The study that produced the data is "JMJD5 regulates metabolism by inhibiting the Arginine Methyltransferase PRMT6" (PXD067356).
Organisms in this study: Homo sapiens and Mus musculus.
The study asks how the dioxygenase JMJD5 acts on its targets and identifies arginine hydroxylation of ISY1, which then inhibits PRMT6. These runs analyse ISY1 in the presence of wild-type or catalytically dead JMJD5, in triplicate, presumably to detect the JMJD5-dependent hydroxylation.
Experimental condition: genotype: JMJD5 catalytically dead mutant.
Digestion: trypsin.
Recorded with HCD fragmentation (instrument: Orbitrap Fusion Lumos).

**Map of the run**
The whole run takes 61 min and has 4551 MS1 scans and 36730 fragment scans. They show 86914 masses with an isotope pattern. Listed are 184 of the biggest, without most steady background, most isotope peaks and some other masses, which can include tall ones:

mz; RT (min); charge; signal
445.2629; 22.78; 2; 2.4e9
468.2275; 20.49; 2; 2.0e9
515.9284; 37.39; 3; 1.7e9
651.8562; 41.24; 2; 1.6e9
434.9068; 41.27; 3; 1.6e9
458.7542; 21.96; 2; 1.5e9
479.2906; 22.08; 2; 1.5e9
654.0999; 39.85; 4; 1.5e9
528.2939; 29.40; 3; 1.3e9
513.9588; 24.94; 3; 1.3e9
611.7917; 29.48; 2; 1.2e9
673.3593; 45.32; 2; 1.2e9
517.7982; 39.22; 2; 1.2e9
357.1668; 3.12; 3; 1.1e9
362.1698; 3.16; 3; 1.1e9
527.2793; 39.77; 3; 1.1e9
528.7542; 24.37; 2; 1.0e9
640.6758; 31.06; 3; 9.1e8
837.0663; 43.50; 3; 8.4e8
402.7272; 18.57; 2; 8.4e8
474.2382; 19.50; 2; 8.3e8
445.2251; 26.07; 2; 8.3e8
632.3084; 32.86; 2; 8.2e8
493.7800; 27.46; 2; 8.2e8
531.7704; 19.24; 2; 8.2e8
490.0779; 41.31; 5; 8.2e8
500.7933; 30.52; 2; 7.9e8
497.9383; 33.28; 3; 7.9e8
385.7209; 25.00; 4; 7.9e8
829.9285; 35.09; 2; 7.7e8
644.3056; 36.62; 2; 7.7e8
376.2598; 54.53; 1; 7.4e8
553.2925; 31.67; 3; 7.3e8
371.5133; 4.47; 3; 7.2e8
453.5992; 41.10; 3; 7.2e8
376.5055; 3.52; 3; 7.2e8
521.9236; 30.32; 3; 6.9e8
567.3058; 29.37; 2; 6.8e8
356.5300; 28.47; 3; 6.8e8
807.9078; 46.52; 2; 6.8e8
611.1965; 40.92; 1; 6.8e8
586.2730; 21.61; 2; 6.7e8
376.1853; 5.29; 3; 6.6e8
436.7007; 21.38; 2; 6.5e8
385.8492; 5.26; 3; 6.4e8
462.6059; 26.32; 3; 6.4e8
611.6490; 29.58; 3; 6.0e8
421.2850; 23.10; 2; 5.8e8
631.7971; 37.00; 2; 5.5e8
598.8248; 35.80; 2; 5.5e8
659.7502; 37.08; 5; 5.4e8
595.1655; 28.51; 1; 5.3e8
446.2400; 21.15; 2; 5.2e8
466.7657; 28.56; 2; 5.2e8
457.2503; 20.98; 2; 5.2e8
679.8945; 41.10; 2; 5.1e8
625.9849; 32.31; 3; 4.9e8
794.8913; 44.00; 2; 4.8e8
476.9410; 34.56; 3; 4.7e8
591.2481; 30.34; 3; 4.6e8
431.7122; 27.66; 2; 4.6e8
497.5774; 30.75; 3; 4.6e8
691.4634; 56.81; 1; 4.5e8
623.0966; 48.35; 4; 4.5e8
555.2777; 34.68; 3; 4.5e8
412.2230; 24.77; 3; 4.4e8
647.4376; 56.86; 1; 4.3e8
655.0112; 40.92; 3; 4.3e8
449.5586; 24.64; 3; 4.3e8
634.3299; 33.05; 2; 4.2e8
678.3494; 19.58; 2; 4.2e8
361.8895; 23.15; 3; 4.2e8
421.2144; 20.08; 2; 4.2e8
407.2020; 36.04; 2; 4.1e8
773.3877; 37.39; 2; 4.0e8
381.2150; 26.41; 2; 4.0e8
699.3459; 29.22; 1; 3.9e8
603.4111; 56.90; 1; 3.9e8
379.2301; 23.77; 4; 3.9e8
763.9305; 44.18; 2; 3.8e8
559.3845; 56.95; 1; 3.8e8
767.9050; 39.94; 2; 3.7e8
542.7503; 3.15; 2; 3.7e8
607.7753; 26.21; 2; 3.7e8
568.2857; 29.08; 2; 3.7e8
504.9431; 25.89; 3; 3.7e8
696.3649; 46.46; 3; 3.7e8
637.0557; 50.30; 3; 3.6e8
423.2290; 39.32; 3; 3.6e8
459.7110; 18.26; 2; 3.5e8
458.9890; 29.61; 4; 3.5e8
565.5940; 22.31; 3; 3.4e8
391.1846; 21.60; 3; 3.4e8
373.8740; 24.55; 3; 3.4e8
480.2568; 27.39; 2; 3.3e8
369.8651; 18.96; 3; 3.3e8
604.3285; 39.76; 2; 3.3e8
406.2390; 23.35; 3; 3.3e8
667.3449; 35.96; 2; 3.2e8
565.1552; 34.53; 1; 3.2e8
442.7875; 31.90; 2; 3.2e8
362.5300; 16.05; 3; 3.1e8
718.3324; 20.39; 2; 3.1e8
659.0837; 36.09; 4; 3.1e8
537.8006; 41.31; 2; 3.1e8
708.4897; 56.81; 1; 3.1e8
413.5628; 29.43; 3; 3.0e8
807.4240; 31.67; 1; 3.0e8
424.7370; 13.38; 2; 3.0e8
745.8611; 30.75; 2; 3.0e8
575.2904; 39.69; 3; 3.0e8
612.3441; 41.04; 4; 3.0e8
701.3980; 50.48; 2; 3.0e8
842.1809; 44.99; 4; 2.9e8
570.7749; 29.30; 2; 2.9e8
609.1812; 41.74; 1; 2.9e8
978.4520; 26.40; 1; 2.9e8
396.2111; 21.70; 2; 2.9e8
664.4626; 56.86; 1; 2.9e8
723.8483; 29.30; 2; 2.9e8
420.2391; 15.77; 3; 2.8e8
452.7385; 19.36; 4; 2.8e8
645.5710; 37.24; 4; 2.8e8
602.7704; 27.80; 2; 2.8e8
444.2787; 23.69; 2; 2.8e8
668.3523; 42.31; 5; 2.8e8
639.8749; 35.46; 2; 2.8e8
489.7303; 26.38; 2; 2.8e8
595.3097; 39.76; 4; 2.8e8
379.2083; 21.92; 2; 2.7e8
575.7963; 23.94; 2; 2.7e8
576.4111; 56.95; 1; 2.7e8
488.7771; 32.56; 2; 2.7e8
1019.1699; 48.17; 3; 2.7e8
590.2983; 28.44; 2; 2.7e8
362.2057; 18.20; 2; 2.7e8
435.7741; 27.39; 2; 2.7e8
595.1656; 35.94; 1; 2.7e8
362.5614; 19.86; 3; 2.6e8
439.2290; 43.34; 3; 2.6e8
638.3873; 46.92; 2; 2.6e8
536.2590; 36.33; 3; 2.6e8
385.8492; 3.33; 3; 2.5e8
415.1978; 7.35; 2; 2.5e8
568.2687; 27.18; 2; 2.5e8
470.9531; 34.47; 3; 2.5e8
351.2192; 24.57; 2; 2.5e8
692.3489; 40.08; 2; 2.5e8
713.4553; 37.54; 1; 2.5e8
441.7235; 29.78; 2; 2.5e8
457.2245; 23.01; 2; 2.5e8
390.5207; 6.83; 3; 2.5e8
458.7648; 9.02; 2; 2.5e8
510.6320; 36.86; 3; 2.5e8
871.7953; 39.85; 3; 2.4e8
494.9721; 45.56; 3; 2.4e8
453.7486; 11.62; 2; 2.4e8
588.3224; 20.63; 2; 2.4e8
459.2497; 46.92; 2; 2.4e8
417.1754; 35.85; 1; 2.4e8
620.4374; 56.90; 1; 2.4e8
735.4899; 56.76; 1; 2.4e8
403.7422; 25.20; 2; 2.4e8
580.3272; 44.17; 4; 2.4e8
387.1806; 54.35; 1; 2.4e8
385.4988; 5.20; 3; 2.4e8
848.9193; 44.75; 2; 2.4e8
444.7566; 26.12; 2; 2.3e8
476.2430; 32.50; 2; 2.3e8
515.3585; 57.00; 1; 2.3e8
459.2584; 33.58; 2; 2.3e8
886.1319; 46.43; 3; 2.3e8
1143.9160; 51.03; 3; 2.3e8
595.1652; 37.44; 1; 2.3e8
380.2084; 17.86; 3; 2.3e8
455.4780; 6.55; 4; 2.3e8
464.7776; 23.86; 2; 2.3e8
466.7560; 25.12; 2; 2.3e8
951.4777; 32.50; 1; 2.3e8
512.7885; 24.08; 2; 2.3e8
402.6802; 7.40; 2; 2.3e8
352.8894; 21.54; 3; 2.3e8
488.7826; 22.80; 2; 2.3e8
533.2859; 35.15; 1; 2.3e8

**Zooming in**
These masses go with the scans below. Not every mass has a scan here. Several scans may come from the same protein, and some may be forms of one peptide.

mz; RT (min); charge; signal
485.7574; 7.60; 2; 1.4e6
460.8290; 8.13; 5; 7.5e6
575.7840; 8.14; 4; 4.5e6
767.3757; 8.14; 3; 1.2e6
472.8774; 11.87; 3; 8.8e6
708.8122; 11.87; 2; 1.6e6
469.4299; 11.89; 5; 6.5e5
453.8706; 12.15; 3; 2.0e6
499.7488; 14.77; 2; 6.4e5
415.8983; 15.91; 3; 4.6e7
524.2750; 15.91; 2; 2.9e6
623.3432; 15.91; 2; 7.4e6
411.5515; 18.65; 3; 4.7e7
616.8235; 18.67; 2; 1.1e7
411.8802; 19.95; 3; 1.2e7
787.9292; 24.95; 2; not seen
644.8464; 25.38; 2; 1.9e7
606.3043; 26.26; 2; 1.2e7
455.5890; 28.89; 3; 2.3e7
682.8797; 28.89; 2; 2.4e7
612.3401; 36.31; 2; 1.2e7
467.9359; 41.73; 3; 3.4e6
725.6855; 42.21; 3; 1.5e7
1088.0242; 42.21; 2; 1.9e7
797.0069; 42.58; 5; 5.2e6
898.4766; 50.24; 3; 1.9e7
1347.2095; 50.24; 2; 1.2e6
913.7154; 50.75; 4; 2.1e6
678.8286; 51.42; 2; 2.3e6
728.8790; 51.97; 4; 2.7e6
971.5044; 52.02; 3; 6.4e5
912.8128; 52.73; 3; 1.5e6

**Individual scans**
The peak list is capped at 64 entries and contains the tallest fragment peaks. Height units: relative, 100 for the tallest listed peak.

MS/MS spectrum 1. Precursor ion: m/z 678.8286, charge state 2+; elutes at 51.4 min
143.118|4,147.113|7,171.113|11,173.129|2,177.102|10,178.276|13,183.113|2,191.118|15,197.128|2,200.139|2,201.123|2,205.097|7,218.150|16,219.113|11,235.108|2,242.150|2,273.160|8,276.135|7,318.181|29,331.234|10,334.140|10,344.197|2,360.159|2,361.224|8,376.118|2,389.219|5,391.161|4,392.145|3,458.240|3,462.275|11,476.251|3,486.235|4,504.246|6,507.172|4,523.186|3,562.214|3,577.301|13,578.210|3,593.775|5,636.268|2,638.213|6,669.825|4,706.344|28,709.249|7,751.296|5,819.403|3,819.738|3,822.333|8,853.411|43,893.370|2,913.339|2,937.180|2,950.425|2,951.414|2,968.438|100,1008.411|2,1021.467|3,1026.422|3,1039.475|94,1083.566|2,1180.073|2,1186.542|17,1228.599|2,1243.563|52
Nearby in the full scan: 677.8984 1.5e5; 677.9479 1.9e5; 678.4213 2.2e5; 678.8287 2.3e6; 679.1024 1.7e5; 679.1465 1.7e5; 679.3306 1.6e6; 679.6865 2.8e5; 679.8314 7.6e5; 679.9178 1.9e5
Fragment annotation:
- 147.113: y1
- 218.150: y2
- 331.234: y3
- 462.275: y4
- 577.301: y5
- 706.344: y6
- 853.411: y7
- 968.438: y8
- 1039.475: y9
- 1186.542: y10
- 593.775: y10²⁺
- 1243.563: y11
- 171.113: b2
- 318.181: b3
- 389.219: b4
- 504.246: b5
- 1026.422: b9
- 200.139: y2-H2O
- 201.123: y2-NH3
- 950.425: y8-H2O
- 951.414: y8-NH3
- 1021.467: y9-H2O
- 486.235: b5-H2O
- 1008.411: b9-H2O
- 143.118: a2
- 361.224: a4
- 476.251: a5
- 669.825: precursor-H2O²⁺
- 177.102: internal GF-CO
- 191.118: internal FA-CO
- 205.097: internal GF
- 219.113: internal FA
- 276.135: internal GFA
- 334.140: internal FAD
- 360.159: internal DMI
- 376.118: internal EDM
- 391.161: internal GFAD
- 392.145: internal DFE
- 507.172: internal DFED
- 523.186: internal FEDM
Candidate peptides:
1. LGFADFEDMIAK (confidence 0.99)
From: Calcium and integrin-binding family member 2 (CIB2, O75838)

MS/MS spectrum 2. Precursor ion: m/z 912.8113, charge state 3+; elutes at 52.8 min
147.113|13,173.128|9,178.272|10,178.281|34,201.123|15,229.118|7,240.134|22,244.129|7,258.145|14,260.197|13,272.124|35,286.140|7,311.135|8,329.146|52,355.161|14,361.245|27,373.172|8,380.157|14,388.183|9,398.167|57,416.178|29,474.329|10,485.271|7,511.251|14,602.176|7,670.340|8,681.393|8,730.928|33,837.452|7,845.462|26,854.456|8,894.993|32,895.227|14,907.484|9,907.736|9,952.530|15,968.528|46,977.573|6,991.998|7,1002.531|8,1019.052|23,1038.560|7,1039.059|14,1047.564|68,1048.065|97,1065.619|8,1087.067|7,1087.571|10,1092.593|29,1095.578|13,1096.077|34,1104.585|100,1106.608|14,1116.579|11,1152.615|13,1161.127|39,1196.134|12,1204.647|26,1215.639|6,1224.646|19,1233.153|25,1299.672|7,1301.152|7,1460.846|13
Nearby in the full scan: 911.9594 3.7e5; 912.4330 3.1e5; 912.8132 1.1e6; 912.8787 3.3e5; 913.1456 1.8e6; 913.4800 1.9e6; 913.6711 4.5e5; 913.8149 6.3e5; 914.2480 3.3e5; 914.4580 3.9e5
Fragment annotation:
- 147.113: y1
- 260.197: y2
- 361.245: y3
- 474.329: y4
- 1092.593: y9
- 681.393: y11²⁺
- 1460.846: y12
- 730.928: y12²⁺
- 845.462: y14²⁺
- 894.993: y15²⁺
- 968.528: y16²⁺
- 1019.052: y17²⁺
- 1047.564: y18²⁺
- 1104.585: y19²⁺
- 1161.127: y20²⁺
- 1204.647: y21²⁺
- 1233.153: y22²⁺
- 272.124: b2
- 329.146: b3
- 416.178: b4
- 1038.560: y18-H2O²⁺
- 1039.059: y18-NH3²⁺
- 1095.578: y19-H2O²⁺
- 1096.077: y19-NH3²⁺
- 1152.615: y20-NH3²⁺
- 1196.134: y21-NH3²⁺
- 1224.646: y22-NH3²⁺
- 311.135: b3-H2O
- 398.167: b4-H2O
- 511.251: b5-H2O
- 244.129: a2
- 388.183: a4
- 173.128: internal SL-CO
- 201.123: internal SL
- 240.134: internal LGS-H2O
- 258.145: internal LGS
- 355.161: internal PEQ
- 1048.065: y18²⁺ M+1
Candidate peptides:
1. (+43.01)-DLGSLNGTFVNDVRIPEQTYITLK (confidence 0.85)
2. anything else (confidence 0.15)
From: Centrosomal protein of 170 kDa (CEP170, Q5SW79)

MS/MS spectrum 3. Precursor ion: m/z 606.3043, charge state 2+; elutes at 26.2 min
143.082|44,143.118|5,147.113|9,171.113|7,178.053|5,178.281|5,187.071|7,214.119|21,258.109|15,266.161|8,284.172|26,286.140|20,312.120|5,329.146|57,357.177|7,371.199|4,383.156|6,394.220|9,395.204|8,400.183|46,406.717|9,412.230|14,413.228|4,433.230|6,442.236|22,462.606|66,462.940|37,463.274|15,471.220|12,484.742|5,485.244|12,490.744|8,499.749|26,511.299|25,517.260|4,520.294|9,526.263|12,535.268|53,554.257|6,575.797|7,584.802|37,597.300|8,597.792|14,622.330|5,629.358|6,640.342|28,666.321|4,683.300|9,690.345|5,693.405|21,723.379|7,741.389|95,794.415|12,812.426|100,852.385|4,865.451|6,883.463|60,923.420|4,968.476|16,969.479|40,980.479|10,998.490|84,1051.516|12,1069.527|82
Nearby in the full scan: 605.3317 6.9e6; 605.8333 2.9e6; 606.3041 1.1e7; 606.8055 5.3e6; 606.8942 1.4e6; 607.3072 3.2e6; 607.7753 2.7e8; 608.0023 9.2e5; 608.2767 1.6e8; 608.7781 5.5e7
Fragment annotation:
- 147.113: y1
- 284.172: y2
- 412.230: y3
- 511.299: y4
- 640.342: y5
- 741.389: y6
- 371.199: y6²⁺
- 812.426: y7
- 406.717: y7²⁺
- 883.463: y8
- 442.236: y8²⁺
- 998.490: y9
- 499.749: y9²⁺
- 1069.527: y10
- 535.268: y10²⁺
- 143.082: b1
- 214.119: b2
- 329.146: b3
- 400.183: b4
- 471.220: b5
- 266.161: y2-H2O
- 394.220: y3-H2O
- 395.204: y3-NH3
- 622.330: y5-H2O
- 723.379: y6-H2O
- 794.415: y7-H2O
- 865.451: y8-H2O
- 433.230: y8-H2O²⁺
- 980.479: y9-H2O
- 490.744: y9-H2O²⁺
- 1051.516: y10-H2O
- 526.263: y10-H2O²⁺
- 554.257: b6-H2O
- 683.300: b7-H2O
- 597.300: precursor-H2O²⁺
- 597.792: precursor-NH3²⁺
- 187.071: internal AD
- 258.109: internal ADA
- 357.177: internal EVQ
Candidate peptides:
1. (+43.01)-VADAATEVQHK (confidence 0.90)
From: Centrosomal protein of 170 kDa (CEP170, Q5SW79)

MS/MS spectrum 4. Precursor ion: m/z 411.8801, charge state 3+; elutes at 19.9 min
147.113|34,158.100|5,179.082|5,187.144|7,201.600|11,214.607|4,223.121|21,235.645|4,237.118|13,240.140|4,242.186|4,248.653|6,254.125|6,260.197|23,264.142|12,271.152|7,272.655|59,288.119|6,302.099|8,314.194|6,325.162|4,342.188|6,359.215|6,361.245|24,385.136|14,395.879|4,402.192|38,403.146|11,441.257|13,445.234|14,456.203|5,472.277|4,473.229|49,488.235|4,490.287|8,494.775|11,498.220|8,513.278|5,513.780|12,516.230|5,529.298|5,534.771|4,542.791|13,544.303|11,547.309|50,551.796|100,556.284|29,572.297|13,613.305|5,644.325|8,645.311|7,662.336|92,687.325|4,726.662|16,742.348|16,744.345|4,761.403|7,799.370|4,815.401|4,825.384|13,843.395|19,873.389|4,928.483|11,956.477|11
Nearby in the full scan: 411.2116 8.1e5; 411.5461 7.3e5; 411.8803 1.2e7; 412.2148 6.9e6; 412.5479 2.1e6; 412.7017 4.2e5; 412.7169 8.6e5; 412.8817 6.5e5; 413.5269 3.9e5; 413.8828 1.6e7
Fragment annotation:
- 147.113: y1
- 260.197: y2
- 361.245: y3
- 490.287: y4
- 547.309: y5
- 662.336: y6
- 761.403: y7
- 494.775: y9²⁺
- 551.796: y10²⁺
- 402.192: b3
- 201.600: b3²⁺
- 473.229: b4
- 237.118: b4²⁺
- 572.297: b5
- 687.325: b6
- 744.345: b7
- 873.389: b8
- 242.186: y2-H2O
- 472.277: y4-H2O
- 529.298: y5-H2O
- 644.325: y6-H2O
- 645.311: y6-NH3
- 542.791: y10-H2O²⁺
- 456.203: b4-NH3
- 445.234: a4
- 544.303: a5
- 271.152: internal NR
- 288.119: internal GET
- 302.099: internal N(+0.98)GE
- 342.188: internal NRA
- 403.146: internal N(+0.98)GET
- 441.257: internal NRAV
Candidate peptides:
1. MNRAVN(+0.98)GETLK (confidence 0.99)
From: Centrosomal protein of 170 kDa (CEP170, Q5SW79)

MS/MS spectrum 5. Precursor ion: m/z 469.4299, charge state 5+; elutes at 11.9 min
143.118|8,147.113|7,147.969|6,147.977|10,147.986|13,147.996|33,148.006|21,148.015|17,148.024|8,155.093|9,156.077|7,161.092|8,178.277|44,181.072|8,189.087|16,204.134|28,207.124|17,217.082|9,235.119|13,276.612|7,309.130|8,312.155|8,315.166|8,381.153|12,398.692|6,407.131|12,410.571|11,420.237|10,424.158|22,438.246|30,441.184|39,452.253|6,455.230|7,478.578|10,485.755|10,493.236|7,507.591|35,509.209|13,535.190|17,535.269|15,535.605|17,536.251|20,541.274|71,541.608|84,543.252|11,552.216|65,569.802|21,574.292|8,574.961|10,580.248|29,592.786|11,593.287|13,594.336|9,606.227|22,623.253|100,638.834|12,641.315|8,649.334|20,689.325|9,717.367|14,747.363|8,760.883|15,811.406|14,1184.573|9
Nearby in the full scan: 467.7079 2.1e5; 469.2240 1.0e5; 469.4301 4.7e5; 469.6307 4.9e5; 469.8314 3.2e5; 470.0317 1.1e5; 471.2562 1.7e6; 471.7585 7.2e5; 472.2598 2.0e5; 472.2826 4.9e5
Fragment annotation:
- 147.113: y1
- 204.134: y2
- 438.246: y4
- 594.336: y6
- 569.802: y11²⁺
- 717.367: y14²⁺
- 478.578: y14³⁺
- 760.883: y15²⁺
- 507.591: y15³⁺
- 811.406: y16²⁺
- 541.274: y16³⁺
- 574.292: y17³⁺
- 181.072: b1
- 309.130: b2
- 424.158: b3
- 552.216: b4
- 276.612: b4²⁺
- 623.253: b5
- 420.237: y4-H2O
- 407.131: b3-NH3
- 535.190: b4-NH3
- 606.227: b5-NH3
- 161.092: internal TS-CO
- 189.087: internal TS
- 207.124: internal PH-CO
- 235.119: internal PH
- 541.608: y16³⁺ M+1
Candidate peptides:
1. (+43.01)-HQDQAVTSSAHHRGGHGVPHGK (confidence 0.90)
From: Centrosomal protein of 170 kDa (CEP170, Q5SW79)

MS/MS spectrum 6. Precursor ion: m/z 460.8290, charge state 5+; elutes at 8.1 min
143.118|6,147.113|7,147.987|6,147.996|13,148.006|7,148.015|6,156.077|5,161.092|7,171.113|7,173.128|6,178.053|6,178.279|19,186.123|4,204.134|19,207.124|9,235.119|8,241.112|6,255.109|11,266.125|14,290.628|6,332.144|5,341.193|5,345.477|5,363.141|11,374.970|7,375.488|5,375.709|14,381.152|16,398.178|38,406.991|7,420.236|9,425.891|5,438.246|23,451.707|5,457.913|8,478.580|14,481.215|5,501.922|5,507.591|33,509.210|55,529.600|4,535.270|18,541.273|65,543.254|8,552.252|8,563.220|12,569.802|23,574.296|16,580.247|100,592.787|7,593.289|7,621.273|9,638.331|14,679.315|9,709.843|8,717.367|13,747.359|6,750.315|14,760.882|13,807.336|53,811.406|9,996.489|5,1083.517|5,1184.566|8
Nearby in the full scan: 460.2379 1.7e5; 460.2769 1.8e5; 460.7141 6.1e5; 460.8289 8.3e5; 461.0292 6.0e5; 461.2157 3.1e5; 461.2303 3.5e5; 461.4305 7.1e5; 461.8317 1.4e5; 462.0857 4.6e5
Against scan 5, this peptide measures about 43.00 Da lighter. Shared peaks include that scan's y11²⁺, y14²⁺, y14³⁺, y15²⁺, y15³⁺, y16²⁺, y16³⁺ and y17³⁺. Shifted by that mass, divided by the ion's charge: scan 5's b2 to 266.125, b3 to 381.152, b4 to 509.210, b4²⁺ to 255.109, b5 to 580.247.
Fragment annotation:
- 147.113: y1
- 204.134: y2
- 341.193: y3
- 438.246: y4
- 569.802: y11²⁺
- 638.331: y12²⁺
- 425.891: y12³⁺
- 717.367: y14²⁺
- 478.580: y14³⁺
- 760.882: y15²⁺
- 507.591: y15³⁺
- 811.406: y16²⁺
- 541.273: y16³⁺
- 574.296: y17³⁺
- 266.125: b2
- 381.152: b3
- 509.210: b4
- 255.109: b4²⁺
- 580.247: b5
- 290.628: b5²⁺
- 679.315: b6
- 186.123: y2-H2O
- 420.236: y4-H2O
- 363.141: b3-H2O
- 563.220: b5-NH3
- 481.215: a4
- 552.252: a5
- 143.118: internal AV-CO
- 171.113: internal AV
- 207.124: internal PH-CO
- 235.119: internal PH
Candidate peptides:
1. HQDQAVTSSAHHRGGHGVPHGK (confidence 0.99)
From: Centrosomal protein of 170 kDa (CEP170, Q5SW79)

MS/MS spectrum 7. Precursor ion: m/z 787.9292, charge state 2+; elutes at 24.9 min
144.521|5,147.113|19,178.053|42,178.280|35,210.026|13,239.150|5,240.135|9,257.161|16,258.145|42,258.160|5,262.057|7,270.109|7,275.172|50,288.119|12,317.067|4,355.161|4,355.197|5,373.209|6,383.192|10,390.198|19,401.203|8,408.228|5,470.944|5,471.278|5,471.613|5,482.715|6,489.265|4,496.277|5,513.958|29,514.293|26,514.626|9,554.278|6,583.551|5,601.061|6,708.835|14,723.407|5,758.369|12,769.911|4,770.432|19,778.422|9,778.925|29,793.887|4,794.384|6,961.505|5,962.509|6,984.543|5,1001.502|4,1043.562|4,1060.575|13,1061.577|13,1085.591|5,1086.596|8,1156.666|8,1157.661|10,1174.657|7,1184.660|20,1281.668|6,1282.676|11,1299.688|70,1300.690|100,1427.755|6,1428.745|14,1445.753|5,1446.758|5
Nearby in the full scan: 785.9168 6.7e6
Fragment annotation:
- 147.113: y1
- 275.172: y2
- 390.198: y3
- 489.265: y4
- 961.505: y8
- 1060.575: y9
- 288.119: b3
- 401.203: b4
- 514.293: b5
- 984.543: b9
- 1085.591: b10
- 1184.660: b11
- 1299.688: b12
- 1427.755: b13
- 257.161: y2-H2O
- 258.145: y2-NH3
- 270.109: b3-H2O
- 383.192: b4-H2O
- 496.277: b5-H2O
- 1281.668: b12-H2O
- 1282.676: b12-NH3
- 373.209: a4
- 1156.666: a11
- 778.422: precursor-H2O²⁺
- 778.925: precursor-NH3²⁺
- 962.509: y8 M+1
- 1061.577: y9 M+1
- 1086.596: b10 M+1
- 1157.661: a11 M+1
- 1300.690: b12 M+1
Candidate peptides:
1. EGTLIVRQSTVDQK as its M+1 isotope (confidence 0.99)
From: Isoform 6 of Mitogen-activated protein kinase kinase kinase kinase 4 (MAP4K4, O95819-6) (or a close relative)

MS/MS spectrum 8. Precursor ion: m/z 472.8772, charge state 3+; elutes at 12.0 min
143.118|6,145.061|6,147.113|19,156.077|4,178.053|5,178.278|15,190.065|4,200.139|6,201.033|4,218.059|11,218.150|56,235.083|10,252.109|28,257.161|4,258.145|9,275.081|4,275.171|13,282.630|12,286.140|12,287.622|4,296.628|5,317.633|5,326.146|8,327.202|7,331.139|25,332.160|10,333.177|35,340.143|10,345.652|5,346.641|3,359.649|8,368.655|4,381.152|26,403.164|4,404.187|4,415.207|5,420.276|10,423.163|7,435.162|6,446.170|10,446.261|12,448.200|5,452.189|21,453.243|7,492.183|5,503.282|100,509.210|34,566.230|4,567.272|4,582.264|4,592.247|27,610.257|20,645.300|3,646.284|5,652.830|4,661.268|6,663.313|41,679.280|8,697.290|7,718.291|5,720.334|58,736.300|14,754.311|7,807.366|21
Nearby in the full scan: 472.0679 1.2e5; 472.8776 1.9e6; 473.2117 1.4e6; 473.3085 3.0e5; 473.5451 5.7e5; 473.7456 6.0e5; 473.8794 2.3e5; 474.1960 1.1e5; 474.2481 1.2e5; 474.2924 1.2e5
Fragment annotation:
- 147.113: y1
- 218.150: y2
- 333.177: y3
- 446.261: y4
- 503.282: y5
- 663.313: y6
- 332.160: y6²⁺
- 720.334: y7
- 807.366: y8
- 404.187: y8²⁺
- 252.109: b2
- 381.152: b3
- 452.189: b4
- 509.210: b5
- 610.257: b6
- 697.290: b7
- 754.311: b8
- 200.139: y2-H2O
- 645.300: y6-H2O
- 646.284: y6-NH3
- 235.083: b2-NH3
- 435.162: b4-NH3
- 492.183: b5-NH3
- 592.247: b6-H2O
- 296.628: b6-H2O²⁺
- 679.280: b7-H2O
- 340.143: b7-H2O²⁺
- 736.300: b8-H2O
- 368.655: b8-H2O²⁺
- 582.264: a6
- 145.061: internal SG
- 190.065: internal GC(+57.02)-CO
- 218.059: internal GC(+57.02)
- 275.081: internal GC(+57.02)G
- 286.140: internal GID
- 446.170: internal C(+57.02)GID
Candidate peptides:
1. NHEAGTSGC(+57.02)GIDAK (confidence 0.99)
From: Centrosomal protein of 170 kDa (CEP170, Q5SW79)

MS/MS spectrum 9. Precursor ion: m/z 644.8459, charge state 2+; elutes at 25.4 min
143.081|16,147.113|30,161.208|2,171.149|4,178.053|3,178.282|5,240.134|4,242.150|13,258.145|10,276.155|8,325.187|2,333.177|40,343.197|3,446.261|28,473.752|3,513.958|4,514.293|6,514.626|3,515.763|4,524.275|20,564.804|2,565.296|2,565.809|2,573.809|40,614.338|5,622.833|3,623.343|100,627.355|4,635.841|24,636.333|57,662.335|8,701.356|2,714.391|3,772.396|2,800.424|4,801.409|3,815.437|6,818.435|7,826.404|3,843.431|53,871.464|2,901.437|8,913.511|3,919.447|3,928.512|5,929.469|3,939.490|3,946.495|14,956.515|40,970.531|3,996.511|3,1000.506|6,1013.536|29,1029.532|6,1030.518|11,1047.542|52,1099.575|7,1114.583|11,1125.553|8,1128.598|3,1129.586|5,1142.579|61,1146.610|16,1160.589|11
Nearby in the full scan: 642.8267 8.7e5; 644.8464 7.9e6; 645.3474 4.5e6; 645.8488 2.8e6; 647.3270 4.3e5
Fragment annotation:
- 147.113: y1
- 276.155: y2
- 333.177: y3
- 446.261: y4
- 662.335: y6
- 818.435: y7
- 946.495: y8
- 473.752: y8²⁺
- 1047.542: y9
- 524.275: y9²⁺
- 1146.610: y10
- 573.809: y10²⁺
- 143.081: b1
- 242.150: b2
- 343.197: b3
- 627.355: b5
- 714.391: b6
- 843.431: b7
- 956.515: b8
- 1013.536: b9
- 1142.579: b10
- 258.145: y2-H2O
- 800.424: y7-H2O
- 801.409: y7-NH3
- 929.469: y8-NH3
- 1029.532: y9-H2O
- 1030.518: y9-NH3
- 515.763: y9-NH3²⁺
- 1128.598: y10-H2O
- 1129.586: y10-NH3
- 564.804: y10-H2O²⁺
- 565.296: y10-NH3²⁺
- 325.187: b3-H2O
- 826.404: b7-NH3
- 939.490: b8-NH3
- 996.511: b9-NH3
- 1125.553: b10-NH3
- 815.437: a7
- 1114.583: a10
- 635.841: precursor-H2O²⁺
- 636.333: precursor-NH3²⁺
Candidate peptides:
1. (+43.01)-VVTQRSEIGEK (confidence 0.90)
From: Centrosomal protein of 170 kDa (CEP170, Q5SW79)

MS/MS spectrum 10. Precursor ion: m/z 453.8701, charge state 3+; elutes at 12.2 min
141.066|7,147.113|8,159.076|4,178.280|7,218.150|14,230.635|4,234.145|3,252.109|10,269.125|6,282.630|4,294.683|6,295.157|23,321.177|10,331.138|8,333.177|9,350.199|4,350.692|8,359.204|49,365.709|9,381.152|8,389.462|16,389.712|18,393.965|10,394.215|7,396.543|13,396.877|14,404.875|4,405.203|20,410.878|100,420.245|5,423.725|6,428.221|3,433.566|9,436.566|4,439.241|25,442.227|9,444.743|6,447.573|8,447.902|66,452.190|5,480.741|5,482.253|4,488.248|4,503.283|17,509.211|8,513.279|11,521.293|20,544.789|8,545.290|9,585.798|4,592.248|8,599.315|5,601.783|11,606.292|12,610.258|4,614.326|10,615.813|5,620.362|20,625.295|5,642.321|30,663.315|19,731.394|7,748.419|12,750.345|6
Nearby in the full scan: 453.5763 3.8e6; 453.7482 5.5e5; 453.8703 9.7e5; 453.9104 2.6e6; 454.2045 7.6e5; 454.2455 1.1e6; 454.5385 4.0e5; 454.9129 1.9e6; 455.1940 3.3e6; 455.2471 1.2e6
Relative to scan 8, this peptide measures about 57.02 Da lighter. Shared peaks include that scan's b3, b4, b5, b6, y1, y2, y3 and y5. Moved by the same mass: scan 8's y6 to 606.292, y7 to 663.315, y8 to 750.345.
Fragment annotation:
- 147.113: y1
- 218.150: y2
- 333.177: y3
- 503.283: y5
- 606.292: y6
- 663.315: y7
- 750.345: y8
- 252.109: b2
- 381.152: b3
- 452.190: b4
- 509.211: b5
- 610.258: b6
- 592.248: b6-H2O
Candidate peptides:
1. NHEAGTSGCGIDAK (confidence 0.99)
From: Centrosomal protein of 170 kDa (CEP170, Q5SW79)

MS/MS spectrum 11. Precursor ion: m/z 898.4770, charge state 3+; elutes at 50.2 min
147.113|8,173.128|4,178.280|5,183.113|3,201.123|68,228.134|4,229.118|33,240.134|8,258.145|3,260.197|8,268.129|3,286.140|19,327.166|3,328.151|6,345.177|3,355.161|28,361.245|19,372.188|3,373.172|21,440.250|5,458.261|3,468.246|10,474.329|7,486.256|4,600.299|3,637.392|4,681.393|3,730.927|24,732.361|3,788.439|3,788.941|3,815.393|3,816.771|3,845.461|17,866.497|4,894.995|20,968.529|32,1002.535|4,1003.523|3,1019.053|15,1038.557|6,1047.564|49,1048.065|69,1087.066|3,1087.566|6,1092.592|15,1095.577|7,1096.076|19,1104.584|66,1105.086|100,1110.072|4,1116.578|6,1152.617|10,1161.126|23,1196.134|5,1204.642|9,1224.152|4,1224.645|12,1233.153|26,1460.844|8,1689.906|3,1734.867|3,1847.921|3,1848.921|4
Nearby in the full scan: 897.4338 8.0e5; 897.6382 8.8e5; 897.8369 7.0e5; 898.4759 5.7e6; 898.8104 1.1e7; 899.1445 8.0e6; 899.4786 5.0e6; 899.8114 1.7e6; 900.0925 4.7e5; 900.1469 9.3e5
Against scan 2, this peptide measures about 43.00 Da lighter. Shared peaks include scan 2's y15²⁺, y16²⁺, y17²⁺, y18²⁺, y19²⁺, y20²⁺, y21²⁺ and y22²⁺. Moved by the same mass: that scan's b2 to 229.118, b3 to 286.140, b4 to 373.172.
Fragment annotation:
- 147.113: y1
- 260.197: y2
- 361.245: y3
- 474.329: y4
- 637.392: y5
- 866.497: y7
- 1092.592: y9
- 681.393: y11²⁺
- 1460.844: y12
- 730.927: y12²⁺
- 788.439: y13²⁺
- 1689.906: y14
- 845.461: y14²⁺
- 894.995: y15²⁺
- 968.529: y16²⁺
- 1019.053: y17²⁺
- 1047.564: y18²⁺
- 1104.584: y19²⁺
- 1161.126: y20²⁺
- 1204.642: y21²⁺
- 1233.153: y22²⁺
- 229.118: b2
- 286.140: b3
- 373.172: b4
- 486.256: b5
- 600.299: b6
- 1038.557: y18-H2O²⁺
- 1095.577: y19-H2O²⁺
- 1096.076: y19-NH3²⁺
- 1152.617: y20-NH3²⁺
- 1196.134: y21-NH3²⁺
- 1224.152: y22-H2O²⁺
- 1224.645: y22-NH3²⁺
- 268.129: b3-H2O
- 355.161: b4-H2O
- 468.246: b5-H2O
- 201.123: a2
- 258.145: a3
- 345.177: a4
- 458.261: a5
- 228.134: internal LN
- 372.188: internal GSLN
- 732.361: internal PEQTYI
- 788.941: y13²⁺ M+1
- 1048.065: y18²⁺ M+1
- 1105.086: y19²⁺ M+1
Candidate peptides:
1. DLGSLNGTFVNDVRIPEQTYITLK (confidence 0.99)
From: Centrosomal protein of 170 kDa (CEP170, Q5SW79)

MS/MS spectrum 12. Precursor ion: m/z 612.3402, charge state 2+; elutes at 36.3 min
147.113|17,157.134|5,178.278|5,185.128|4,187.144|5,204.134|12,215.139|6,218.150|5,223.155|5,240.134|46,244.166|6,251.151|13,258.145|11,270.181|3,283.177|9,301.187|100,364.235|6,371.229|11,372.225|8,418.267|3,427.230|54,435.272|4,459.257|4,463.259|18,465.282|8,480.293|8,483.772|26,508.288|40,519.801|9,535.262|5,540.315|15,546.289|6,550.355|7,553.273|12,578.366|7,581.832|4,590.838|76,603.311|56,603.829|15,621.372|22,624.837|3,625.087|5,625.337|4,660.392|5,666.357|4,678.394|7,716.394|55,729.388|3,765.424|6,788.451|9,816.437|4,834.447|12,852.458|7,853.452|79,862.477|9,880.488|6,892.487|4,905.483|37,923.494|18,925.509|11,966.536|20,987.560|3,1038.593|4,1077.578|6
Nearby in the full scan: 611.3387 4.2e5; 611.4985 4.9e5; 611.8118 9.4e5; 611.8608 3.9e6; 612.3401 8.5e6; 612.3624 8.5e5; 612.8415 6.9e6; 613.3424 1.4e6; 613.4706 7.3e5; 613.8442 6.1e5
Fragment annotation:
- 147.113: y1
- 204.134: y2
- 301.187: y3
- 372.225: y4
- 459.257: y5
- 546.289: y6
- 603.311: y7
- 716.394: y8
- 853.452: y9
- 427.230: y9²⁺
- 966.536: y10
- 483.772: y10²⁺
- 540.315: y11²⁺
- 258.145: b2
- 371.229: b3
- 508.288: b4
- 621.372: b5
- 678.394: b6
- 765.424: b7
- 852.458: b8
- 923.494: b9
- 1077.578: b11
- 283.177: y3-H2O
- 240.134: b2-H2O
- 834.447: b8-H2O
- 905.483: b9-H2O
- 480.293: a4
- 603.829: precursor-NH3²⁺
- 223.155: internal LH-CO
- 251.151: internal LH
- 364.235: internal LLH
Candidate peptides:
1. (+43.01)-TLLHLGSSAPGK (confidence 0.90)
From: Centrosomal protein of 170 kDa (CEP170, Q5SW79)

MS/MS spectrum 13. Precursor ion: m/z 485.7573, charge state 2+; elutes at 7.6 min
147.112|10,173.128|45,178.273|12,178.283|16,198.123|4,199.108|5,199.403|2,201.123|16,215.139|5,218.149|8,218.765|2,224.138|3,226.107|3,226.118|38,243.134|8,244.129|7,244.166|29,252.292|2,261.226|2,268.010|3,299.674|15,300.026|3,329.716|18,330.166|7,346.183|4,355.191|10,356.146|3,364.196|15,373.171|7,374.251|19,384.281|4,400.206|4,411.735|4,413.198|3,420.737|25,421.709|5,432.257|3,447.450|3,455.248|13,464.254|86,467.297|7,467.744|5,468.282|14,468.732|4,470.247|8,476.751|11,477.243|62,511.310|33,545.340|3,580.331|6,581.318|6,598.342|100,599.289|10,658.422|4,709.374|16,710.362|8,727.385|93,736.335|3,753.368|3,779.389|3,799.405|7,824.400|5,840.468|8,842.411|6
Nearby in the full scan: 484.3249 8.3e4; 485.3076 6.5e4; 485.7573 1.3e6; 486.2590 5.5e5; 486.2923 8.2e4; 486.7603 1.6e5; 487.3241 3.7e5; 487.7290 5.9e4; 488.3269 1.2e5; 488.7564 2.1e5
Fragment annotation:
- 147.112: y1
- 218.149: y2
- 374.251: y3
- 511.310: y4
- 598.342: y5
- 299.674: y5²⁺
- 727.385: y6
- 364.196: y6²⁺
- 840.468: y7
- 420.737: y7²⁺
- 244.129: b2
- 373.171: b3
- 753.368: b6
- 824.400: b7
- 201.123: y2-NH3
- 580.331: y5-H2O
- 581.318: y5-NH3
- 709.374: y6-H2O
- 710.362: y6-NH3
- 355.191: y6-H2O²⁺
- 411.735: y7-H2O²⁺
- 226.118: b2-H2O
- 736.335: b6-NH3
- 476.751: precursor-H2O²⁺
- 477.243: precursor-NH3²⁺
- 215.139: internal LE-CO
- 243.134: internal LE
- 330.166: internal LES
Candidate peptides:
1. (+43.01)-SLESHRAK (confidence 0.90)
From: Centrosomal protein of 170 kDa (CEP170, Q5SW79)

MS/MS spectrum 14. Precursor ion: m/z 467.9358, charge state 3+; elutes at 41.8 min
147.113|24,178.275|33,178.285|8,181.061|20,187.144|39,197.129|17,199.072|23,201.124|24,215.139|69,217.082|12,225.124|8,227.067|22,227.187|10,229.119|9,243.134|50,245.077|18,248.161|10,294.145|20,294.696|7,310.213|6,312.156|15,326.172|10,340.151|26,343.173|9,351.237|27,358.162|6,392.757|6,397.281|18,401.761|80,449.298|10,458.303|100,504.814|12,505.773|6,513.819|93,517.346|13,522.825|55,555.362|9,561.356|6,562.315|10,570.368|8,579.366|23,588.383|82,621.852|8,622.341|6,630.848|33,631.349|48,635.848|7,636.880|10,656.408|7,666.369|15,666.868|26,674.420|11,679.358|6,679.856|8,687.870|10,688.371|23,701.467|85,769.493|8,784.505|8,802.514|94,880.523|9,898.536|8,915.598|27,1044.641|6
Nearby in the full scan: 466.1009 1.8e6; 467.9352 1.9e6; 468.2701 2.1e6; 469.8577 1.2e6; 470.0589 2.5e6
Fragment annotation:
- 147.113: y1
- 248.161: y2
- 517.346: y4
- 588.383: y5
- 294.696: y5²⁺
- 701.467: y6
- 351.237: y6²⁺
- 802.514: y7
- 401.761: y7²⁺
- 915.598: y8
- 458.303: y8²⁺
- 1044.641: y9
- 522.825: y9²⁺
- 579.366: y10²⁺
- 636.880: y11²⁺
- 245.077: b2
- 358.162: b3
- 570.368: y5-H2O
- 784.505: y7-H2O
- 392.757: y7-H2O²⁺
- 449.298: y8-H2O²⁺
- 513.819: y9-H2O²⁺
- 227.067: b2-H2O
- 340.151: b3-H2O
- 217.082: a2
- 187.144: internal LT-CO
- 197.129: internal LT-H2O
- 201.124: internal DL-CO
- 215.139: internal LT
- 225.124: internal LE-H2O
- 229.119: internal DL
- 243.134: internal LE
Candidate peptides:
1. EDLELTLARLTK (confidence 0.99)
From: Calcium and integrin-binding family member 2 (CIB2, O75838)

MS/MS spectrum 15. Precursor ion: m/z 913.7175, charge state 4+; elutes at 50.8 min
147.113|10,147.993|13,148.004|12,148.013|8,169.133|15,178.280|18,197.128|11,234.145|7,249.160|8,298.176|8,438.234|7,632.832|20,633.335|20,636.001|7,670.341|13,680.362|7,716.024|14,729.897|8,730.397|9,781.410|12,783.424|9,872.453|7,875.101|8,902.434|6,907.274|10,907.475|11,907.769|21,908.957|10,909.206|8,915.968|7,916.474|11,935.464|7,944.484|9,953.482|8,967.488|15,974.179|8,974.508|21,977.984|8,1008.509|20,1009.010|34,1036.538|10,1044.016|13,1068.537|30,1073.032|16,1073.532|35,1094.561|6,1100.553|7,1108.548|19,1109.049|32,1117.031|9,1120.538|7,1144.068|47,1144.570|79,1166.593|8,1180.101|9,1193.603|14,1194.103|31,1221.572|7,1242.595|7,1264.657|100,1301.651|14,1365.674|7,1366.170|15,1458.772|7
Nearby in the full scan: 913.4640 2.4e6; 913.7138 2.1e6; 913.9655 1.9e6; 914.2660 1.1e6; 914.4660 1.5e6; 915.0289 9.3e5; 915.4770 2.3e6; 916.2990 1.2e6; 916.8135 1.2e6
Fragment annotation:
- 147.113: y1
- 438.234: y4
- 680.362: y6
- 781.410: y7
- 967.488: y8
- 1068.537: y9
- 1264.657: y11
- 632.832: y11²⁺
- 729.897: b12²⁺
- 872.453: b15²⁺
- 915.968: b16²⁺
- 944.484: b17²⁺
- 1008.509: b18²⁺
- 1073.032: b19²⁺
- 1108.548: b20²⁺
- 1144.068: b21²⁺
- 1193.603: b22²⁺
- 249.160: a2
- 908.957: precursor-NH3⁴⁺
- 298.176: internal PVT
- 633.335: y11²⁺ M+1
- 730.397: b12²⁺ M+1
- 909.206: precursor-NH3⁴⁺ M+1
- 916.474: b16²⁺ M+1
- 1009.010: b18²⁺ M+1
- 1073.532: b19²⁺ M+1
- 1109.049: b20²⁺ M+1
- 1144.570: b21²⁺ M+1
- 1194.103: b22²⁺ M+1
Candidate peptides:
1. YLGQLHYLQSRVPMGSGQEAAVPVTWTEIFSGK as its M+2 isotope (confidence 0.90)
From: Tyrosine-protein phosphatase non-receptor type 23 (PTPN23, Q9H3S7)

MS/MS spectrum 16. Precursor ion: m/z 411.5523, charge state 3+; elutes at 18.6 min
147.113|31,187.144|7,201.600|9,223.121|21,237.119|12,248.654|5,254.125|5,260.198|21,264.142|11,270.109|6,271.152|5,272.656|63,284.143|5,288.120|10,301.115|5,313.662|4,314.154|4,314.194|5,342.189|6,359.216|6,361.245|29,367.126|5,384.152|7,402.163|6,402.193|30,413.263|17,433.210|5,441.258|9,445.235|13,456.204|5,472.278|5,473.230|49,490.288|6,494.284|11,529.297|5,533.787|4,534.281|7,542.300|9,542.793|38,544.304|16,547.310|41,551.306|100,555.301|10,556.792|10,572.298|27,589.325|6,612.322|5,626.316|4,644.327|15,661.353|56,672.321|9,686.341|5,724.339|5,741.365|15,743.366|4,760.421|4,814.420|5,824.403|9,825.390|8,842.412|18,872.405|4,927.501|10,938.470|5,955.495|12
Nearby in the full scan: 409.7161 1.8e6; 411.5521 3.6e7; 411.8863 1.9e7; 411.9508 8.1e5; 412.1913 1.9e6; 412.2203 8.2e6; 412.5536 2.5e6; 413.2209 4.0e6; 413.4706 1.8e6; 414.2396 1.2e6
Relative to scan 4, the neutral mass is about 0.98 Da lighter. Recurring here: that scan's b4, b4²⁺, b5, y1, y2, y3, y4 and y5. Moved by the same mass: that scan's b6 to 686.341, b7 to 743.366, b8 to 872.405, y6 to 661.353, y7 to 760.421.
Fragment annotation:
- 147.113: y1
- 260.198: y2
- 361.245: y3
- 490.288: y4
- 547.310: y5
- 661.353: y6
- 760.421: y7
- 494.284: y9²⁺
- 551.306: y10²⁺
- 402.193: b3
- 201.600: b3²⁺
- 473.230: b4
- 237.119: b4²⁺
- 572.298: b5
- 686.341: b6
- 743.366: b7
- 872.405: b8
- 472.278: y4-H2O
- 529.297: y5-H2O
- 644.327: y6-NH3
- 542.300: y10-H2O²⁺
- 542.793: y10-NH3²⁺
- 456.204: b4-NH3
- 445.235: a4
- 544.304: a5
- 270.109: internal GET-H2O
- 271.152: internal NR
- 288.120: internal GET
- 301.115: internal NGE
- 342.189: internal NRA
- 402.163: internal NGET
- 441.258: internal NRAV
Candidate peptides:
1. MNRAVNGETLK (confidence 0.99)
From: Centrosomal protein of 170 kDa (CEP170, Q5SW79)

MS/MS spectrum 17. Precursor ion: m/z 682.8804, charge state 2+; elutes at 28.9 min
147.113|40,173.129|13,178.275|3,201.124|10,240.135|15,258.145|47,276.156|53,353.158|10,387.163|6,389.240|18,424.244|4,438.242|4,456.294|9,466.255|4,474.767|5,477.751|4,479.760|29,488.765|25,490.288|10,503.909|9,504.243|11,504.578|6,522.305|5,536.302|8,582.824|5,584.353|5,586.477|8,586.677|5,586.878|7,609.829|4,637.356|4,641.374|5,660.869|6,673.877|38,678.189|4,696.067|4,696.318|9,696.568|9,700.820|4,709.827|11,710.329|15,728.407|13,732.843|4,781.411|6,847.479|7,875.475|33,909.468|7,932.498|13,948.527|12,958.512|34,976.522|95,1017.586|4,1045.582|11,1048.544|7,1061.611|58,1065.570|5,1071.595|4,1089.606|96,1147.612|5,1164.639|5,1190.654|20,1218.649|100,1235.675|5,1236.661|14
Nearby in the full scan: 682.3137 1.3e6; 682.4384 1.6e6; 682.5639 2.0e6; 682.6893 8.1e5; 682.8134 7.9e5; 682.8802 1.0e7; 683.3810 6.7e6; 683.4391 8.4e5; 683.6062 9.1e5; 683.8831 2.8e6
Fragment annotation:
- 147.113: y1
- 276.156: y2
- 389.240: y3
- 490.288: y4
- 637.356: y5
- 781.411: y7
- 909.468: y8
- 1065.570: y9
- 1164.639: y10
- 582.824: y10²⁺
- 201.124: b2
- 456.294: b4
- 584.353: b5
- 641.374: b6
- 728.407: b7
- 875.475: b8
- 438.242: b8²⁺
- 976.522: b9
- 488.765: b9²⁺
- 1089.606: b10
- 1218.649: b11
- 609.829: b11²⁺
- 258.145: y2-H2O
- 1048.544: y9-NH3
- 1147.612: y10-NH3
- 958.512: b9-H2O
- 479.760: b9-H2O²⁺
- 1071.595: b10-H2O
- 536.302: b10-H2O²⁺
- 173.129: a2
- 847.479: a8
- 948.527: a9
- 1061.611: a10
- 1190.654: a11
- 673.877: precursor-H2O²⁺
Candidate peptides:
1. SLVRQGSFTIEK (confidence 0.99)
From: Centrosomal protein of 170 kDa (CEP170, Q5SW79)

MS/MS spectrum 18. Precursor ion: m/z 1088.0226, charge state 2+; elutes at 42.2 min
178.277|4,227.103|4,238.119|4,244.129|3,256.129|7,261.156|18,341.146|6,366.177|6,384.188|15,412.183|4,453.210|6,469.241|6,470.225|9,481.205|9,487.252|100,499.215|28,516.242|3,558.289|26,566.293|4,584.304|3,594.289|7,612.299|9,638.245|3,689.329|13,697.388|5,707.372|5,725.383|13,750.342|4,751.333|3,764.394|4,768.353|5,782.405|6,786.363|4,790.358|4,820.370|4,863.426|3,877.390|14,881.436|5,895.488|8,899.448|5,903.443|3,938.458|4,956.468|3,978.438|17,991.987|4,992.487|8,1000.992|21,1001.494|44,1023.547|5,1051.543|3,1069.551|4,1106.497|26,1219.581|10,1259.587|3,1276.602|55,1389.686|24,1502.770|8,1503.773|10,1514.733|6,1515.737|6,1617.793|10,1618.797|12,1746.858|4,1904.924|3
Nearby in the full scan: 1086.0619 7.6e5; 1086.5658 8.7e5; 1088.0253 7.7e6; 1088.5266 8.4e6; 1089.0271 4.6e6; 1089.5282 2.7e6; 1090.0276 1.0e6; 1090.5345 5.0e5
Fragment annotation:
- 261.156: y2
- 487.252: y4
- 558.289: y5
- 689.329: y6
- 820.370: y7
- 877.390: y8
- 978.438: y9
- 1106.497: y10
- 1219.581: y11
- 1276.602: y12
- 1389.686: y13
- 1502.770: y14
- 1000.992: y19²⁺
- 786.363: b8
- 899.448: b9
- 956.468: b10
- 1069.551: b11
- 469.241: y4-H2O
- 470.225: y4-NH3
- 1259.587: y12-NH3
- 991.987: y19-H2O²⁺
- 992.487: y19-NH3²⁺
- 412.183: b5-H2O
- 768.353: b8-H2O
- 881.436: b9-H2O
- 938.458: b10-H2O
- 1051.543: b11-H2O
- 244.129: a3
- 227.103: internal PE
- 238.119: internal PGT-H2O
- 256.129: internal PGT
- 341.146: internal PEN
- 384.188: internal PGTQ
- 499.215: internal PGTQD
- 612.299: internal PGTQDL
- 1001.494: y19²⁺ M+1
- 1503.773: y14 M+1
Candidate peptides:
1. SSPGTQDLLGIQTGMMAPENK (confidence 0.99)
From: Centrosomal protein of 170 kDa (CEP170, Q5SW79)

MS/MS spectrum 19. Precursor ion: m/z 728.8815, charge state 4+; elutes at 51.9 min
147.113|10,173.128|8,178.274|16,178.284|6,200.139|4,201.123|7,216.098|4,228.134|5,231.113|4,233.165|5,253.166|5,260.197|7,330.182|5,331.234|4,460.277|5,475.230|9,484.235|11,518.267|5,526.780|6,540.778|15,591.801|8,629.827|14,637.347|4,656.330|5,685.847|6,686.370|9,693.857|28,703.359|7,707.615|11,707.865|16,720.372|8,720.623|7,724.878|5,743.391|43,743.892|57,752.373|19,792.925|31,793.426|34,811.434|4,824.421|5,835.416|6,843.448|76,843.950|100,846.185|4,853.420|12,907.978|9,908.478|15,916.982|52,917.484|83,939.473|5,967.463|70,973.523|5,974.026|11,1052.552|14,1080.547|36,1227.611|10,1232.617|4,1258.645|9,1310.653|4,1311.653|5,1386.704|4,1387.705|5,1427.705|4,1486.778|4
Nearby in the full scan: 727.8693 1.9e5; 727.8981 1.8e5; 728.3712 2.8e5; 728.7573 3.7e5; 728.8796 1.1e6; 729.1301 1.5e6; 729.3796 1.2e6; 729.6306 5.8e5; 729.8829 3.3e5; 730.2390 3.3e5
Fragment annotation:
- 147.113: y1
- 260.197: y2
- 331.234: y3
- 460.277: y4
- 686.370: y6
- 1258.645: y11
- 629.827: y11²⁺
- 1386.704: y12
- 693.857: y12²⁺
- 743.391: y13²⁺
- 792.925: y14²⁺
- 843.448: y15²⁺
- 916.982: y16²⁺
- 973.523: y17²⁺
- 637.347: b5
- 752.373: b6
- 853.420: b7
- 967.463: b8
- 484.235: b8²⁺
- 1080.547: b9
- 540.778: b9²⁺
- 1227.611: b10
- 907.978: y16-H2O²⁺
- 253.166: b2-NH3
- 835.416: b7-H2O
- 475.230: b8-H2O²⁺
- 1310.653: b11-H2O
- 939.473: a8
- 1052.552: a9
- 173.128: internal TV-CO
- 200.139: internal NL-CO
- 201.123: internal TV
- 216.098: internal TN
- 228.134: internal NL
- 743.892: y13²⁺ M+1
- 793.426: y14²⁺ M+1
- 843.950: y15²⁺ M+1
- 908.478: y16-H2O²⁺ M+1
- 917.484: y16²⁺ M+1
- 974.026: y17²⁺ M+1
- 1311.653: b11-H2O M+1
- 1387.705: y12 M+1
Candidate peptides:
1. LRFGYDTNLFTVVQGEMRVPEEALK (confidence 0.99)
From: Centrosomal protein of 170 kDa (CEP170, Q5SW79)

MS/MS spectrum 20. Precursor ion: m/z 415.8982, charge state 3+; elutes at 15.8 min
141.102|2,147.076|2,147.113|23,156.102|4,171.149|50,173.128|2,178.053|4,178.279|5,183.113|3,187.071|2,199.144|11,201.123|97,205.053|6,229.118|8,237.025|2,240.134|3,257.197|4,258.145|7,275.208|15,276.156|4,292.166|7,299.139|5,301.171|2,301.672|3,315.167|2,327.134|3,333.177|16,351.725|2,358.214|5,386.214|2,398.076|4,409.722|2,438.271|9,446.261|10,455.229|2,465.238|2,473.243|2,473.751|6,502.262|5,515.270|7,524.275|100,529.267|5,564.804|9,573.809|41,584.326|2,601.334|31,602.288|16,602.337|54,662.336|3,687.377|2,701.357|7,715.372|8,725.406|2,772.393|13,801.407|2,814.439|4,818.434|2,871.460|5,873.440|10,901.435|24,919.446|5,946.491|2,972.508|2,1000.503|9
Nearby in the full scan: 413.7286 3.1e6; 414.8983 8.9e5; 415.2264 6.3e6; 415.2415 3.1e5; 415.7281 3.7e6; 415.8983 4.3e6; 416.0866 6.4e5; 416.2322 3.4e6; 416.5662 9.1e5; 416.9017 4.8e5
Against scan 9, the neutral mass is about 43.00 Da lighter. Shared peaks include scan 9's y3, y4, y6, y7, y8, y8²⁺, y9²⁺ and y10²⁺. Moved by the same mass: that scan's b2 to 199.144.
Fragment annotation:
- 147.113: y1
- 276.156: y2
- 333.177: y3
- 446.261: y4
- 662.336: y6
- 818.434: y7
- 409.722: y7²⁺
- 946.491: y8
- 473.751: y8²⁺
- 524.275: y9²⁺
- 573.809: y10²⁺
- 199.144: b2
- 258.145: y2-H2O
- 315.167: y3-H2O
- 801.407: y7-NH3
- 465.238: y8-NH3²⁺
- 515.270: y9-H2O²⁺
- 564.804: y10-H2O²⁺
- 171.149: a2
- 173.128: internal VT-CO
- 183.113: internal VT-H2O
- 187.071: internal GE
- 201.123: internal VT
- 386.214: internal TQR
- 473.243: internal TQRS
Candidate peptides:
1. VVTQRSEIGEK (confidence 0.99)
From: Centrosomal protein of 170 kDa (CEP170, Q5SW79)

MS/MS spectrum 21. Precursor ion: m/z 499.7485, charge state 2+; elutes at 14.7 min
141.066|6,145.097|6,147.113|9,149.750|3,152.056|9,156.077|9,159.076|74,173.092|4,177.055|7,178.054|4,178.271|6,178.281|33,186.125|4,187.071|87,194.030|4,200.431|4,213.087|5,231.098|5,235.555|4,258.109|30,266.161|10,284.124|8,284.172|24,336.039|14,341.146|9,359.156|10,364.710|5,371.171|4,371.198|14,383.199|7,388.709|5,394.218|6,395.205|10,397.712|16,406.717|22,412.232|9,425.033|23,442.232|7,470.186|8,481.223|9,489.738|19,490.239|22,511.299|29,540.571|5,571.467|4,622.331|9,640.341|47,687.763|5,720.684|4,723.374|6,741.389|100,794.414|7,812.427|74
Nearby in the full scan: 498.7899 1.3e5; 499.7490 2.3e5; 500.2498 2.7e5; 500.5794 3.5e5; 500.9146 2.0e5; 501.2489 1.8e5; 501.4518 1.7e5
Relative to scan 3, this peptide measures about 213.11 Da lighter. Shared peaks include scan 3's y3, y4, y5, y6, y6²⁺, y7, y7²⁺ and y8²⁺. Moved by the same mass: scan 3's b4 to 187.071 (b2 here), b5 to 258.109 (b3 here).
Fragment annotation:
- 147.113: y1
- 284.172: y2
- 412.232: y3
- 511.299: y4
- 640.341: y5
- 741.389: y6
- 371.198: y6²⁺
- 812.427: y7
- 406.717: y7²⁺
- 442.232: y8²⁺
- 187.071: b2
- 258.109: b3
- 359.156: b4
- 266.161: y2-H2O
- 394.218: y3-H2O
- 395.205: y3-NH3
- 622.331: y5-H2O
- 723.374: y6-H2O
- 794.414: y7-H2O
- 397.712: y7-H2O²⁺
- 341.146: b4-H2O
- 470.186: b5-H2O
- 159.076: a2
- 145.097: internal AT-CO
- 173.092: internal AT
- 213.087: internal TE-H2O
- 231.098: internal TE
Candidate peptides:
1. DAATEVQHK (confidence 0.99)
From: Centrosomal protein of 170 kDa (CEP170, Q5SW79)

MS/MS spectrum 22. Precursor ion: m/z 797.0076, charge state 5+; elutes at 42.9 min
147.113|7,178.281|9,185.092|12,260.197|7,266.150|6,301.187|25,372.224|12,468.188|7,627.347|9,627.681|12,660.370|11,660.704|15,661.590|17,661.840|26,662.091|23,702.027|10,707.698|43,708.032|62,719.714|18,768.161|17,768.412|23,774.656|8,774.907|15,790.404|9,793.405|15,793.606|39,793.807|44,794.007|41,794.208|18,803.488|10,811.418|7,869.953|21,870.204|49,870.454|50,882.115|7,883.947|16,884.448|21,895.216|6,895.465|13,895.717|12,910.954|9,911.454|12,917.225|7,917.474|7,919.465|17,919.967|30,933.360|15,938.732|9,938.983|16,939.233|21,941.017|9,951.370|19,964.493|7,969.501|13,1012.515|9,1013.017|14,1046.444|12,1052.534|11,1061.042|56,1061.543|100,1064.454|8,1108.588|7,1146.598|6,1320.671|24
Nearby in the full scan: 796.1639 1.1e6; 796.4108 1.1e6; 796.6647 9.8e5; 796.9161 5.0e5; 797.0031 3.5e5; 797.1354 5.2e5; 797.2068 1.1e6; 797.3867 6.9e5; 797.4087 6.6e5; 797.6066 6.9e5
Fragment annotation:
- 147.113: y1
- 260.197: y2
- 803.488: y7
- 1108.588: y10
- 1320.671: y12
- 793.405: precursor-H2O⁵⁺
- 793.606: precursor-NH3⁵⁺
- 793.807: precursor-NH3⁵⁺ M+1
- 794.007: precursor-NH3⁵⁺ M+2
- 794.208: precursor-NH3⁵⁺ M+3
Candidate peptides:
1. QTSSTPSSLALTSASRIRERSESLDPDSSMDTTLILK (confidence 0.60)
2. anything else (confidence 0.40)
From: Centrosomal protein of 170 kDa (CEP170, Q5SW79), if the peptide is right

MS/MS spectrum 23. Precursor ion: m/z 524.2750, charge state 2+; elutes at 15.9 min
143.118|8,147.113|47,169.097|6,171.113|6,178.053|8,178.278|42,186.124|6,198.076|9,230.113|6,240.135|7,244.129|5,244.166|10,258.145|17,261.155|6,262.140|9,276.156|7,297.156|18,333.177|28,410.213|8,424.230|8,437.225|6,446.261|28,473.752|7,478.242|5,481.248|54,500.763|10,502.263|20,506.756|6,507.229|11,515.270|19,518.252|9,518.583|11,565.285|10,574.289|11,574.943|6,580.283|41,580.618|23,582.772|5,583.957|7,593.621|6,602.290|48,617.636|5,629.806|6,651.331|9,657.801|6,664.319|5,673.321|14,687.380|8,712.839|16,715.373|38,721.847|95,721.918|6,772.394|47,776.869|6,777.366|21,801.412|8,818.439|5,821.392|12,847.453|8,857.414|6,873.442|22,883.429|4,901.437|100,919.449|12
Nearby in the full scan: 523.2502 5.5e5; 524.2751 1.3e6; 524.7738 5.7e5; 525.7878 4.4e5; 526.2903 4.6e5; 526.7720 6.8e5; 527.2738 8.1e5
Against scan 20, the neutral mass is about 198.14 Da lighter. The two peak together, so the shorter may have broken off the longer in the ion source. The peaks in common include that scan's y1, y2, y3, y4, y7 and y8²⁺.
Fragment annotation:
- 147.113: y1
- 276.156: y2
- 333.177: y3
- 446.261: y4
- 818.439: y7
- 473.752: y8²⁺
- 230.113: b2
- 602.290: b5
- 715.373: b6
- 772.394: b7
- 901.437: b8
- 258.145: y2-H2O
- 801.412: y7-NH3
- 883.429: b8-H2O
- 687.380: a6
- 873.442: a8
- 515.270: precursor-H2O²⁺
Candidate peptides:
1. TQRSEIGEK (confidence 0.99)
From: Centrosomal protein of 170 kDa (CEP170, Q5SW79)

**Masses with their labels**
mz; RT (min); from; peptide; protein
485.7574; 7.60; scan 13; (+43.01)-SLESHRAK; CEP170
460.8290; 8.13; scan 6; HQDQAVTSSAHHRGGHGVPHGK; CEP170
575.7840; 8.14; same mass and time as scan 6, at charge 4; HQDQAVTSSAHHRGGHGVPHGK; CEP170
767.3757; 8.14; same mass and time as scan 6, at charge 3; HQDQAVTSSAHHRGGHGVPHGK; CEP170
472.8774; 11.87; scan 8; NHEAGTSGC(+57.02)GIDAK; CEP170
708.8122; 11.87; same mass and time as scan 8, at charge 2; NHEAGTSGC(+57.02)GIDAK; CEP170
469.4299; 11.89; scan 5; (+43.01)-HQDQAVTSSAHHRGGHGVPHGK; CEP170
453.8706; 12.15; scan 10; NHEAGTSGCGIDAK; CEP170
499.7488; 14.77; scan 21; DAATEVQHK; CEP170
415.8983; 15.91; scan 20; VVTQRSEIGEK; CEP170
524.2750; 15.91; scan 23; TQRSEIGEK; CEP170
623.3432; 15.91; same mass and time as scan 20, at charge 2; VVTQRSEIGEK; CEP170
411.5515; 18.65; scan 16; MNRAVNGETLK; CEP170
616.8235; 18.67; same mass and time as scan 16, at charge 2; MNRAVNGETLK; CEP170
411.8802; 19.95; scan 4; MNRAVN(+0.98)GETLK; CEP170
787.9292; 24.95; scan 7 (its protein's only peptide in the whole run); EGTLIVRQSTVDQK as its M+1 isotope; MAP4K4 (or a close relative) (rests on one peptide)
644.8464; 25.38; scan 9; (+43.01)-VVTQRSEIGEK; CEP170
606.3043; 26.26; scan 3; (+43.01)-VADAATEVQHK; CEP170
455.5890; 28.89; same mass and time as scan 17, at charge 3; SLVRQGSFTIEK; CEP170
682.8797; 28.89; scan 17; SLVRQGSFTIEK; CEP170
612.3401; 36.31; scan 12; (+43.01)-TLLHLGSSAPGK; CEP170
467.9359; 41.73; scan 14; EDLELTLARLTK; CIB2
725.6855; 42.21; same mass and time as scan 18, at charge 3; SSPGTQDLLGIQTGMMAPENK; CEP170
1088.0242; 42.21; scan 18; SSPGTQDLLGIQTGMMAPENK; CEP170
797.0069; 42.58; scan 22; QTSSTPSSLALTSASRIRERSESLDPDSSMDTTLILK (uncertain); CEP170, if the peptide is right
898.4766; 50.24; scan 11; DLGSLNGTFVNDVRIPEQTYITLK; CEP170
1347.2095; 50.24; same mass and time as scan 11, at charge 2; DLGSLNGTFVNDVRIPEQTYITLK; CEP170
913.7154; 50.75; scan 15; YLGQLHYLQSRVPMGSGQEAAVPVTWTEIFSGK as its M+2 isotope; PTPN23
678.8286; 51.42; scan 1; LGFADFEDMIAK; CIB2
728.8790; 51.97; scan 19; LRFGYDTNLFTVVQGEMRVPEEALK; CEP170
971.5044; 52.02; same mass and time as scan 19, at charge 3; LRFGYDTNLFTVVQGEMRVPEEALK; CEP170
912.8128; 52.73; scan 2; (+43.01)-DLGSLNGTFVNDVRIPEQTYITLK; CEP170

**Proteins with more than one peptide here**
- Scans 1 and 14: 2 peptides of Calcium and integrin-binding family member 2 (CIB2, O75838). These scans cover residues 126-137 and 164-175 of its 187 residues.
- Scans 2, 3, 4, 5, 6, 8, 9, 10, 11, 12, 13, 16, 17, 18, 19, 20, 21 and 23: 13 peptides of Centrosomal protein of 170 kDa (CEP170, Q5SW79). These scans cover residues 59-82, 87-111, 143-153, 204-217, 312-332, 419-440, 654-672, 701-711, 718-729 and 832-843 of its 1584 residues. Scan 22 may belong here too.